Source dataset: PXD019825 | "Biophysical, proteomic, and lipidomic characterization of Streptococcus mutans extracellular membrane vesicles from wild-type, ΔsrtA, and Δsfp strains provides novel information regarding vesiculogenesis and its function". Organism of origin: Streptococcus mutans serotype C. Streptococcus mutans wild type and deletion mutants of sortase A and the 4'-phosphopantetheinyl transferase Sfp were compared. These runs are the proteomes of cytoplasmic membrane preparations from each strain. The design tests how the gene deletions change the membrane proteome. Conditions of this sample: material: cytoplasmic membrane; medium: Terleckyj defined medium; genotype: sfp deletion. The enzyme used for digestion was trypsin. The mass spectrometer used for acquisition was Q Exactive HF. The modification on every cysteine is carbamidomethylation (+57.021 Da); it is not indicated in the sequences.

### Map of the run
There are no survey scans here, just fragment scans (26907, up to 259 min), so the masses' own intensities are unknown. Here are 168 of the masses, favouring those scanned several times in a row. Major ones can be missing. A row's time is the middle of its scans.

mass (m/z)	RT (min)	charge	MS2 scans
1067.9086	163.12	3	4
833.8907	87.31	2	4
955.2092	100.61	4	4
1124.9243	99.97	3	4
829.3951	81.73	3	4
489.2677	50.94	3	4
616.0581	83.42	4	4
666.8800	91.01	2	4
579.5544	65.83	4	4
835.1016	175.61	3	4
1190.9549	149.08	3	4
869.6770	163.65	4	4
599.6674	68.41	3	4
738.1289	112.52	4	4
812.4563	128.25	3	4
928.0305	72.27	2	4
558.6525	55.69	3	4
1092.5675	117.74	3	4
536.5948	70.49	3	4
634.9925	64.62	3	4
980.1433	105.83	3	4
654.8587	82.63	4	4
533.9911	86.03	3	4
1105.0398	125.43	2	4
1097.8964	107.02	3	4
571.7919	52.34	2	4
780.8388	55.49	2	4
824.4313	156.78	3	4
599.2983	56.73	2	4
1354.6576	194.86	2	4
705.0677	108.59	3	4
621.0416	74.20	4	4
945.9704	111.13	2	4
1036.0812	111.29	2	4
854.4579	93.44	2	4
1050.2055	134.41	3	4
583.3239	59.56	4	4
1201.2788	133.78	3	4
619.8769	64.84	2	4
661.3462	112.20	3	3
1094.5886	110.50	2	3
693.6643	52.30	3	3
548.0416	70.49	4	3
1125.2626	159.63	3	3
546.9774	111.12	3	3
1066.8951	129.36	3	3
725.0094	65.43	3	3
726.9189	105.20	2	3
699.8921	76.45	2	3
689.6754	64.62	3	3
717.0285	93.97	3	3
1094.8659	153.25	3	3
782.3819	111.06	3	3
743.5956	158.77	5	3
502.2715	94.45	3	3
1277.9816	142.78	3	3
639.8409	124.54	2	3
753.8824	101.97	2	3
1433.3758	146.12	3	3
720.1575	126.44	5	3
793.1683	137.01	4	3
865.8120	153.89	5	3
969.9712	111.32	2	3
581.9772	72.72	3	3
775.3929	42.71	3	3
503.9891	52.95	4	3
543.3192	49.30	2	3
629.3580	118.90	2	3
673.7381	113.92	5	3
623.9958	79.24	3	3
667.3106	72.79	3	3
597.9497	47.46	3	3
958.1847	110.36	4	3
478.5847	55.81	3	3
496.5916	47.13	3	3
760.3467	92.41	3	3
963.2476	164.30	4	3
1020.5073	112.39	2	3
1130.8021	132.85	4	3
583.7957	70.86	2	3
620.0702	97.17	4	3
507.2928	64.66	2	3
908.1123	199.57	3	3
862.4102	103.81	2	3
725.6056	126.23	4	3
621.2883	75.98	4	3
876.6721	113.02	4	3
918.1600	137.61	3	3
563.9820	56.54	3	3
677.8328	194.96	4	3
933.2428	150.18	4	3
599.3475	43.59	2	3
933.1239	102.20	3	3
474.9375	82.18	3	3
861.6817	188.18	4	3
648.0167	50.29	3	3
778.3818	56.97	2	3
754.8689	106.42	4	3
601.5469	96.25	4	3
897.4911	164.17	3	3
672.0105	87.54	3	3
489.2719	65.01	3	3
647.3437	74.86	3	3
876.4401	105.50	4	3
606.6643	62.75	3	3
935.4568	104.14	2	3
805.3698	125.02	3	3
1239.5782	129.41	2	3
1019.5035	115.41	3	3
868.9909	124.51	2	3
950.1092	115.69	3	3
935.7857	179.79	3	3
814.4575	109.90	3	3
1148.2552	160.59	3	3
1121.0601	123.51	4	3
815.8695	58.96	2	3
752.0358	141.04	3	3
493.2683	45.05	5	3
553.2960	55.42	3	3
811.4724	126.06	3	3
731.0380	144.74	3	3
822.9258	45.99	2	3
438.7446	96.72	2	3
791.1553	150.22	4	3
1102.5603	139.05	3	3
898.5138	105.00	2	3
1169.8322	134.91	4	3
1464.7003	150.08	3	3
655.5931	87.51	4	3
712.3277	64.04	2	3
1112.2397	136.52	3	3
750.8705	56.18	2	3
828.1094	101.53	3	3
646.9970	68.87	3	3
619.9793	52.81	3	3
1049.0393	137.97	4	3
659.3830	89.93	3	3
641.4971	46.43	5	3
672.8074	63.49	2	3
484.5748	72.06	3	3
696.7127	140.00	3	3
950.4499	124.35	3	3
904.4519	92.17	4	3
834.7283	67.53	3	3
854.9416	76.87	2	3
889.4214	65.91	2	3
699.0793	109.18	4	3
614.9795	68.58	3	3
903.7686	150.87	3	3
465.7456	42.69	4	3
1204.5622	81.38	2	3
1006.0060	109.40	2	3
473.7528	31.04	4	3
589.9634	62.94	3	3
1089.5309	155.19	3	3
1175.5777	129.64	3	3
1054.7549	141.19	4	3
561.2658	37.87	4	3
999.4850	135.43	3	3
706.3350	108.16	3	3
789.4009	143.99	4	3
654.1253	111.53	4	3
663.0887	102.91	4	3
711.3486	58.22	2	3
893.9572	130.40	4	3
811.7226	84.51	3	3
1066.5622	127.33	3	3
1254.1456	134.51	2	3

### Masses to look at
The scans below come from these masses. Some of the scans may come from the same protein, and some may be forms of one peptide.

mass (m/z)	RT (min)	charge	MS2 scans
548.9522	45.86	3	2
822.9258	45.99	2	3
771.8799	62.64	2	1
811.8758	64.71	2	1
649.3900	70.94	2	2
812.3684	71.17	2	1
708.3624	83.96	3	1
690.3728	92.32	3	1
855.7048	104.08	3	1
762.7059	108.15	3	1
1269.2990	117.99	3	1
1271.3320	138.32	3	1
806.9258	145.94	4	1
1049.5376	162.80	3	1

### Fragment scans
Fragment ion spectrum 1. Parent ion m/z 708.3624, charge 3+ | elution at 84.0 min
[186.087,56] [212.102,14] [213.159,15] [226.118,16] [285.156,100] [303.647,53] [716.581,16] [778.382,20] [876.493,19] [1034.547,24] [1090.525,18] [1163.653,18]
Best candidate: NAVIAASNYNASAGTIDMIVK
Chance of being right: 0.60
Alternatives: anything else 0.40
Matched peaks: 285.156 [b3] | 186.087 [b2] | 1034.547 [y10] | 876.493 [y8] | 213.159 [int(VI)]

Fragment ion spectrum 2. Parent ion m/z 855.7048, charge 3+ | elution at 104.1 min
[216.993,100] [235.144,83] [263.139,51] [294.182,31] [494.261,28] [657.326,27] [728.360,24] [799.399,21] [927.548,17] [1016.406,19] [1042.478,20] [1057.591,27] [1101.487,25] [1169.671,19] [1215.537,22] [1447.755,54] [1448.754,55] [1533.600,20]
Best candidate: NDQDDLQWYTANNMGAAYAEFK
Chance of being right: 0.90
Matched peaks: 294.182 [y2] | 494.261 [y4] | 657.326 [y5] | 728.360 [y6] | 1215.537 [y11] | 799.399 [y7]

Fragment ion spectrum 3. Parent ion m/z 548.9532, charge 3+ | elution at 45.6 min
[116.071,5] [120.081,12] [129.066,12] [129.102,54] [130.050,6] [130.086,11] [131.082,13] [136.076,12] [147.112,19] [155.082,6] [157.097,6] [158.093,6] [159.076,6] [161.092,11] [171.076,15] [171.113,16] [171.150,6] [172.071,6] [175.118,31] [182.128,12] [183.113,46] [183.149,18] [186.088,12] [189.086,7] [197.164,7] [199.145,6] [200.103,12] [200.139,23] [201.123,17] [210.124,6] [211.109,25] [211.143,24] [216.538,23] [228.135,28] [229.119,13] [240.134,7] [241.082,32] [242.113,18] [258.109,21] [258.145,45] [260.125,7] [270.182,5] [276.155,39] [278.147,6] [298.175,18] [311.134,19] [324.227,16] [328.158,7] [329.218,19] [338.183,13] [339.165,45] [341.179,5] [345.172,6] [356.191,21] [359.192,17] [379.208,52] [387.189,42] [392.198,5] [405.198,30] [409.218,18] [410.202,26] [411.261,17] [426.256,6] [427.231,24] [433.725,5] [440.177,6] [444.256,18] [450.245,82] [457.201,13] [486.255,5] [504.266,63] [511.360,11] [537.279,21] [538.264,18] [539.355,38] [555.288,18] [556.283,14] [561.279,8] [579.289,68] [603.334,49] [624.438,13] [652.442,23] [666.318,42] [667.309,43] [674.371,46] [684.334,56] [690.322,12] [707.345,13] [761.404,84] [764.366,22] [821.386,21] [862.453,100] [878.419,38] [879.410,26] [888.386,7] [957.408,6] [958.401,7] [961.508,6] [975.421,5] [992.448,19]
Best candidate: QVQAQEVTSAVVEEK
Chance of being right: 0.99
Matched peaks: 862.453 [y8] | 761.404 [y7] | 504.266 [y4] | 684.334 [b6] | 129.102 [y1-H2O] | 603.334 [y5] | 183.113 [int(VT-H2O)] | 674.371 [y6] | 339.165 [b3-NH3] | 258.145 [y2-H2O] | 667.309 [b6-NH3] | 387.189 [y3-H2O] | 666.318 [b6-H2O] | 276.155 [y2] | 405.198 [y3] | 228.135 [b2] | 410.202 [b4-NH3] | 211.109 [b2-NH3] | 427.231 [b4] | 200.139 [a2] | 258.109 [int(QE)] | 537.279 [b5-H2O] | 356.191 [b3] | 147.112 [y1] | 242.113 [int(TSA-H2O)] | 538.264 [b5-NH3] | 555.288 [b5] | 409.218 [b4-H2O] | 201.123 [int(VT)] | 359.192 [int(VTSA)] | 171.113 [int(AV)] | 171.076 [int(TS-H2O)] | 131.082 [int(SA-CO)] | 338.183 [b3-H2O] | 229.119 [int(EV)] | 457.201 [int(QAQE)] | 200.103 [int(QA)] | 161.092 [int(TS-CO)] | 130.086 [y1-NH3] | 260.125 [int(TSA)] | 189.086 [int(TS)] | 159.076 [int(SA)] | 210.124 [b2-H2O] | 171.150 [int(VV-CO)] | 199.145 [int(VV)] | 486.255 [y4-H2O] | 270.182 [int(AVV)]
Looks chimeric with: KISPLLNGGGQEAGFR, charge 3, m/z 548.63; its peaks: 175.118 [y1] | 329.218 [b3] | 379.208 [y3] | 450.245 [y4] | 539.355 [b5] | 579.289 [y5] | 652.442 [b6] | 707.345 [y6] | 764.366 [y7] | 821.386 [y8] | 992.448 [y10]

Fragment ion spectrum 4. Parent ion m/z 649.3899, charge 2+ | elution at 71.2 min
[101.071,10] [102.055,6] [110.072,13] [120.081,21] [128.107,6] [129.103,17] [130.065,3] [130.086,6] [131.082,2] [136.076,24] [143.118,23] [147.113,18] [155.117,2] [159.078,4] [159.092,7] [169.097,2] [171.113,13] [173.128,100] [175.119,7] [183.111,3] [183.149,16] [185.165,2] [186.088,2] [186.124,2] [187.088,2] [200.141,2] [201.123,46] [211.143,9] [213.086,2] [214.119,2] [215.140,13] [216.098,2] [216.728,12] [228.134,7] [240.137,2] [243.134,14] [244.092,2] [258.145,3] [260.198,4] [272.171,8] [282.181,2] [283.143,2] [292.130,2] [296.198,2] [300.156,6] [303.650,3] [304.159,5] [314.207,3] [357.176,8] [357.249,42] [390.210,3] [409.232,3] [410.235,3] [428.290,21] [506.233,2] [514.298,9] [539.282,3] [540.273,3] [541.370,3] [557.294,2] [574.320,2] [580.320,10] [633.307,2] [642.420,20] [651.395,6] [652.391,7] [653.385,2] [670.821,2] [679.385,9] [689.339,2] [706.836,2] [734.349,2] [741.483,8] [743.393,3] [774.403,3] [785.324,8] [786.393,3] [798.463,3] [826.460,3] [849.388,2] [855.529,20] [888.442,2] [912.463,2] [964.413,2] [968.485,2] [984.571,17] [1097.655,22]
Best candidate: TVLENVTLAPIK
Chance of being right: 0.99
Matched peaks: 173.128 [a2] | 201.123 [b2] | 357.249 [y3] | 1097.655 [y10] | 428.290 [y4] | 855.529 [y8] | 642.420 [y6] | 147.113 [y1] | 984.571 [y9] | 129.103 [y1-H2O] | 183.149 [int(PI-CO)] | 243.134 [int(LE)] | 215.140 [int(TL)] | 211.143 [int(PI)] | 357.176 [int(LEN)] | 741.483 [y7] | 102.055 [imm E] | 130.086 [y1-NH3] | 260.198 [y2] | 314.207 [b3] | 541.370 [y5] | 539.282 [b5-H2O] | 183.111 [b2-H2O] | 186.124 [int(NV-CO)] | 282.181 [int(LAP)] | 169.097 [int(AP)] | 557.294 [b5] | 296.198 [b3-H2O] | 214.119 [int(NV)] | 216.098 [int(EN-CO)] | 244.092 [int(EN)]

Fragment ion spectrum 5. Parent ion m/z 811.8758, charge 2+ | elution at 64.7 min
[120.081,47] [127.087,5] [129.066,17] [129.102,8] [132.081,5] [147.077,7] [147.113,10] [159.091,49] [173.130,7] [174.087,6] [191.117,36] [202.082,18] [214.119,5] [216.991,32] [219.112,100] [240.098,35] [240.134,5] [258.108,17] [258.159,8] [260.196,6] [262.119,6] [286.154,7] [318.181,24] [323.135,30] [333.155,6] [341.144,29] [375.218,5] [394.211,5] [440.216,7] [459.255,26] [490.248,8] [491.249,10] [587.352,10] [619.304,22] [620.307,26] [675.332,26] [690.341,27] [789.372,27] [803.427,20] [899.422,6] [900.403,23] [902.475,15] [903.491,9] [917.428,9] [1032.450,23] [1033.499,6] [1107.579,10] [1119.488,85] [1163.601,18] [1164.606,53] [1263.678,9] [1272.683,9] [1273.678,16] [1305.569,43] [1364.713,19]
Best candidate: FAVWSDQNGQDDLK
Chance of being right: 0.99
Matched peaks: 219.112 [b2] | 1119.488 [y10] | 159.091 [imm W] | 120.081 [imm F] | 1305.569 [y11] | 191.117 [a2] | 789.372 [y7] | 675.332 [y6] | 318.181 [b3] | 1032.450 [y9] | 900.403 [y8-NH3] | 147.113 [y1] | 917.428 [y8] | 490.248 [y4] | 258.159 [int(VW-CO)] | 129.102 [y1-H2O] | 286.154 [int(VW)] | 260.196 [y2] | 899.422 [y8-H2O] | 375.218 [y3]
Looks chimeric with: EQTVGGFVLAGASQEK, charge 2, m/z 810.92; its peaks: 258.108 [b2] | 619.304 [y6] | 690.341 [y7] | 803.427 [y8] | 1163.601 [y12]

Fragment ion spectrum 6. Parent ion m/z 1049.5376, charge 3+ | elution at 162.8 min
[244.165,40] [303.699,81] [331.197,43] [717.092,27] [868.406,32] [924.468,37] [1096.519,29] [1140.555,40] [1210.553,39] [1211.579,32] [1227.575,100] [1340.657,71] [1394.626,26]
Best candidate: KTYDNFVLDNPSIVSLLSSEFEAVFSPK
Chance of being right: 0.90
Matched peaks: 1227.575 [y11] | 1340.657 [y12] | 331.197 [y3] | 1140.555 [y10] | 244.165 [y2] | 1210.553 [b10] | 924.468 [y8] | 868.406 [b7] | 1096.519 [b9] | 1394.626 [b12]

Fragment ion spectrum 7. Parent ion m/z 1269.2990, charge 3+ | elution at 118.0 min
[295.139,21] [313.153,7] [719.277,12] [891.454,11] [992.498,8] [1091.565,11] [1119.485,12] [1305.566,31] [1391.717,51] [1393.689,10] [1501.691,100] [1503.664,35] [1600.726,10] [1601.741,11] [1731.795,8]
Best candidate: KSATNFEITVSNVPNTISGIMVPVWSDQNGQDDIK via the M+1 peak
Chance of being right: 0.30
Alternatives: KSATNFELTVSNVPNTISGIMVPVWSDQNGQDDIK via the M+1 peak 0.30; anything else 0.40
Matched peaks for the first candidate: 1501.691 [y13] | 1391.717 [b13] | 1305.566 [y11] | 1119.485 [y10] | 891.454 [b8] | 1091.565 [b10] | 1731.795 [y15] | 992.498 [b9]

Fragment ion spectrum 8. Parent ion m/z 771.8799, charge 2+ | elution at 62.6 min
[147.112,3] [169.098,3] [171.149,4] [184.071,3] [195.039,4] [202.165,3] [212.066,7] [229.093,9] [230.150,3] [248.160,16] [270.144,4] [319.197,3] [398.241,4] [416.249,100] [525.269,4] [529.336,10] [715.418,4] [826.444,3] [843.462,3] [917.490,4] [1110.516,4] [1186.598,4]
Best candidate: NNQDDIQWIPATK
Chance of being right: 0.99
Matched peaks: 416.249 [y4] | 248.160 [y2] | 529.336 [y5] | 229.093 [b2] | 212.066 [b2-NH3] | 715.418 [y6] | 398.241 [y4-H2O] | 270.144 [int(PAT)] | 1186.598 [y10] | 147.112 [y1] | 826.444 [y7-NH3] | 230.150 [y2-H2O] | 319.197 [y3] | 169.098 [int(PA)]

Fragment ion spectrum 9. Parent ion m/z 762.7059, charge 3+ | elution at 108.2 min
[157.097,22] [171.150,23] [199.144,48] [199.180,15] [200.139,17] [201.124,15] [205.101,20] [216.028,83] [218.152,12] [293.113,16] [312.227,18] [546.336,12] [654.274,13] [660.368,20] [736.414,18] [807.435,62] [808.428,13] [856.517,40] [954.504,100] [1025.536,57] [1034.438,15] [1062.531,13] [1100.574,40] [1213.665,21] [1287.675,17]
Best candidate: NAQDLEYEANLAFFNSQLAK
Chance of being right: 0.90
Matched peaks: 954.504 [y8] | 807.435 [y7] | 1025.536 [y9] | 660.368 [y6] | 200.139 [y2-H2O] | 293.113 [int(EY)] | 201.124 [y2-NH3] | 1034.438 [b9] | 654.274 [b6-NH3] | 218.152 [y2]

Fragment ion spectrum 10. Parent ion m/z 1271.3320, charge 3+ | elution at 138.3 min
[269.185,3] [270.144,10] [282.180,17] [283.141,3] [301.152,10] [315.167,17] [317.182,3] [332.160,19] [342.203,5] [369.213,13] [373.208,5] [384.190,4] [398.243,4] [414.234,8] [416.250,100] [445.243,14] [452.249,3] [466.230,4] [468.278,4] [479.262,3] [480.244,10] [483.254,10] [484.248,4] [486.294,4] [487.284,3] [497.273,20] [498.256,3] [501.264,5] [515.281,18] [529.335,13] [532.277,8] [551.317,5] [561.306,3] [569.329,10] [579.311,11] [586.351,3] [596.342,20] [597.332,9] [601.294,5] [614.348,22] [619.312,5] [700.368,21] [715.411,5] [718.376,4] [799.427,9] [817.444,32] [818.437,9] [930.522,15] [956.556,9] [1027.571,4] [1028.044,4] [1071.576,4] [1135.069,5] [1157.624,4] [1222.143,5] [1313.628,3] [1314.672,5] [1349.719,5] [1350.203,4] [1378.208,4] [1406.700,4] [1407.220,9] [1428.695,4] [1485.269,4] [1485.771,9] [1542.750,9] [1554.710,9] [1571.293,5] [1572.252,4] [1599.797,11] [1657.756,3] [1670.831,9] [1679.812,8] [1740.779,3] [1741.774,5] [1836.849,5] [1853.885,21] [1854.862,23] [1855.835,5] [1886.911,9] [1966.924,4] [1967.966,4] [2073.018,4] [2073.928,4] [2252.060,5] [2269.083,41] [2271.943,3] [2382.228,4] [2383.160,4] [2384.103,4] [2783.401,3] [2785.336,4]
Against scan 8, the neutral mass is about 2269.23 Da heavier. The peaks in common include scan 8's y4, y5 and y6.
Best candidate: VTVSNLPAYISSVVIPVWTDKNNQDDIQWIPATK
Chance of being right: 0.90
Matched peaks: 416.250 [y4] | 2269.083 [y19] | 614.348 [b6] | 596.342 [b6-H2O] | 332.160 [int(PAY)] | 315.167 [int(SNL)] | 282.180 [b3-H2O] | 445.243 [int(LPAY)] | 369.213 [b4-H2O] | 529.335 [y5] | 1599.797 [y28^2] | 483.254 [b5-H2O] | 270.144 [int(PAT)] | 301.152 [int(VSN)] | 1485.771 [b27^2 iso1] | 1886.911 [y16] | 597.332 [b6-NH3] | 956.556 [y8] | 1670.831 [y14] | 1542.750 [y13] | 532.277 [int(PAYIS)] | 414.234 [int(VSNL)] | 1135.069 [y19^2] | 501.264 [b5] | 715.411 [y6] | 2252.060 [y19-NH3] | 1314.672 [y11] | 373.208 [int(SSVV)] | 2073.018 [y17] | 1071.576 [y9] | 1485.269 [b27^2] | 398.243 [y4-H2O] | 2382.228 [y20] | 484.248 [b5-NH3] | 1428.695 [y12] | 586.351 [a6] | 283.141 [int(VSN-H2O)]

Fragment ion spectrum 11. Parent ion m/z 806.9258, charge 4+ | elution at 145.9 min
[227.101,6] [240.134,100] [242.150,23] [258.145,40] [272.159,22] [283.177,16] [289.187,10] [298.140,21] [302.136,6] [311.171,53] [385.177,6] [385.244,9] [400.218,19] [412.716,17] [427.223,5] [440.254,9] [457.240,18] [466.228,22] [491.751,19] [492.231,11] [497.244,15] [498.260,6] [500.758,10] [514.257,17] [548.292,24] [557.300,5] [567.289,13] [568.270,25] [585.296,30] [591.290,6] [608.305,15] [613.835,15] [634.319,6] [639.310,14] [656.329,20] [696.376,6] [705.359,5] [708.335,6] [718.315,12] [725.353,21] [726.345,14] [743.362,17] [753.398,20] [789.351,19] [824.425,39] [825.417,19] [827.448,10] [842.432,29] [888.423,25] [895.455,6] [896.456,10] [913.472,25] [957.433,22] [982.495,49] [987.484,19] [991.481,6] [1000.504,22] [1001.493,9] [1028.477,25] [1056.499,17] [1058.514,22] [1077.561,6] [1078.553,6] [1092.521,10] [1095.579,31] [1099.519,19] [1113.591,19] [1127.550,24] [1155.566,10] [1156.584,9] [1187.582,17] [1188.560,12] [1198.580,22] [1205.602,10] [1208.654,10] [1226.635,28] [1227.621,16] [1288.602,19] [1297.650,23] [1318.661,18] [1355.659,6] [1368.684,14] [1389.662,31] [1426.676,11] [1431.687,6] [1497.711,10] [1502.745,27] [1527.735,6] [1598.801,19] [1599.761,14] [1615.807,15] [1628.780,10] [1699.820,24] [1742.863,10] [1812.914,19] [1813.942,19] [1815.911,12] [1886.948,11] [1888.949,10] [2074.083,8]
Best candidate: WQDIKNGEALAYPALYLFNGLMYRHIK
Chance of being right: 0.60
Alternatives: anything else 0.40
Matched peaks: 1389.662 [b12] | 1155.566 [b10] | 696.376 [y11^2]

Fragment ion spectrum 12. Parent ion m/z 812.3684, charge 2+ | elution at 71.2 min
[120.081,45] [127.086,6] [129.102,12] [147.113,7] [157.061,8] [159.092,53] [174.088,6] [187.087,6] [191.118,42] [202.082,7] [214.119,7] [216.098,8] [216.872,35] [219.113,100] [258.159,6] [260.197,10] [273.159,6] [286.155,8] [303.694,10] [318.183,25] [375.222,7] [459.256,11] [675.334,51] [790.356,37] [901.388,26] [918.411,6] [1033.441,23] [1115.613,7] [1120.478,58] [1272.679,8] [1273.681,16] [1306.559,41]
Relative to scan 5, this peptide measures about 0.99 Da heavier. Recurring here: scan 5's b2, b3, y1, y2, y3 and y6. Shifted by that mass: scan 5's y7 to 790.356, y8 to 918.411, y9 to 1033.441, y10 to 1120.478, y11 to 1306.559.
Best candidate: FAVWSDQN[Deamidated]GQDDLK
Chance of being right: 0.98
Matched peaks: 219.113 [b2] | 1120.478 [y10] | 159.092 [imm W] | 675.334 [y6] | 120.081 [imm F] | 191.118 [a2] | 1306.559 [y11] | 790.356 [y7] | 901.388 [y8-NH3] | 318.183 [b3] | 1033.441 [y9] | 129.102 [y1-H2O] | 260.197 [y2] | 286.155 [int(VW)] | 375.222 [y3] | 147.113 [y1] | 918.411 [y8] | 258.159 [int(VW-CO)]

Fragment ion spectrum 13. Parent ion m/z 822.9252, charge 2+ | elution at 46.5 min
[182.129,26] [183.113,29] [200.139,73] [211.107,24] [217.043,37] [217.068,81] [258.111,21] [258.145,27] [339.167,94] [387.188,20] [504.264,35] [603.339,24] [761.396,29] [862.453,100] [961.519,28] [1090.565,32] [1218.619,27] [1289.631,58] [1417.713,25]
The same neutral mass as scan 3, in a different charge state. Recurring here: that scan's y4, y5, y7 and y8.
Best candidate: QVQAQEVTSAVVEEK
Chance of being right: 0.99
Matched peaks: 862.453 [y8] | 339.167 [b3-NH3] | 200.139 [a2] | 504.264 [y4] | 1090.565 [y10] | 761.396 [y7] | 961.519 [y9] | 1218.619 [y11] | 258.145 [y2-H2O] | 1417.713 [y13] | 211.107 [b2-NH3] | 603.339 [y5] | 258.111 [int(QE)] | 387.188 [y3-H2O]

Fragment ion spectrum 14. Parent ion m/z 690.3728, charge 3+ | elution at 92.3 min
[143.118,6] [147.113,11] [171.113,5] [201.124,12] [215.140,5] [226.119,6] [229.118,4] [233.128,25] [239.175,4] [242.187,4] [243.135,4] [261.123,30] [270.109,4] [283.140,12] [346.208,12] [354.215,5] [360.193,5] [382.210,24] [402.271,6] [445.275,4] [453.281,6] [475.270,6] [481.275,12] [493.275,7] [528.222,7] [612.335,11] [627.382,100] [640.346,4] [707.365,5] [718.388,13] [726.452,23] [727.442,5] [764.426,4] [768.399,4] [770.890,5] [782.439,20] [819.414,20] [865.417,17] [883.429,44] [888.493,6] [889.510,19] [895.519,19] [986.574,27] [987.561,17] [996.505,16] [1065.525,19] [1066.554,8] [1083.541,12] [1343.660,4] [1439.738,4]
Best candidate: ELIHFGADISPYVPQGVVK
Chance of being right: 0.99
Matched peaks: 627.382 [y6] | 883.429 [b8] | 261.123 [int(PY)] | 986.574 [y9] | 233.128 [int(PY-CO)] | 382.210 [int(VPQG)] | 726.452 [y7] | 889.510 [y8] | 1065.525 [b10-H2O] | 865.417 [b8-H2O] | 996.505 [b9] | 283.140 [int(PQG)] | 1083.541 [b10] | 201.124 [int(IS)] | 481.275 [int(PQGVV)] | 147.113 [y1] | 493.275 [b4] | 226.119 [int(PQ)] | 402.271 [y4] | 475.270 [b4-H2O] | 215.140 [a2] | 360.193 [int(PYV)] | 229.118 [int(DI)] | 768.399 [b7] | 243.135 [b2] | 1343.660 [b12] | 640.346 [b5]

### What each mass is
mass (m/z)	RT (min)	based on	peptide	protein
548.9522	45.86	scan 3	QVQAQEVTSAVVEEK	atlA
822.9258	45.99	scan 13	QVQAQEVTSAVVEEK	atlA
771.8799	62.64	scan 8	NNQDDIQWIPATK	atlA
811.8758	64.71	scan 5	FAVWSDQNGQDDLK	atlA
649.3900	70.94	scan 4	TVLENVTLAPIK	glnQ
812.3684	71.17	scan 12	FAVWSDQN[Deamidated]GQDDLK	atlA
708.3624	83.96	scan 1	NAVIAASNYNASAGTIDMIVK (uncertain)	atlA, if the peptide is right
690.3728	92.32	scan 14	ELIHFGADISPYVPQGVVK	coaD
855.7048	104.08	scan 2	NDQDDLQWYTANNMGAAYAEFK	atlA
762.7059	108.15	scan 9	NAQDLEYEANLAFFNSQLAK	coaD
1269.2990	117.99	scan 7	KSATNFEITVSNVPNTISGIMVPVWSDQNGQDDIK via the M+1 peak (only a guess)	atlA, if the peptide is right
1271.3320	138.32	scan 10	VTVSNLPAYISSVVIPVWTDKNNQDDIQWIPATK	atlA
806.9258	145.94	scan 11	WQDIKNGEALAYPALYLFNGLMYRHIK (uncertain)	SMU_2070, if the peptide is right
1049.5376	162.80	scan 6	KTYDNFVLDNPSIVSLLSSEFEAVFSPK	SMU_2070

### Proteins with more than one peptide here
- Scans 2, 3, 5, 8, 10, 12 and 13: 5 peptides of Lysozyme (atlA, B0I2Y7). These scans cover residues 178-192, 217-238, 504-517 and 581-614 of its 979 residues. Scans 1 and 7 may belong here too.
- Scans 9 and 14: 2 peptides of Phosphopantetheine adenylyltransferase (coaD, Q8DVH2). These scans cover residues 94-113 and 136-154 of its 166 residues.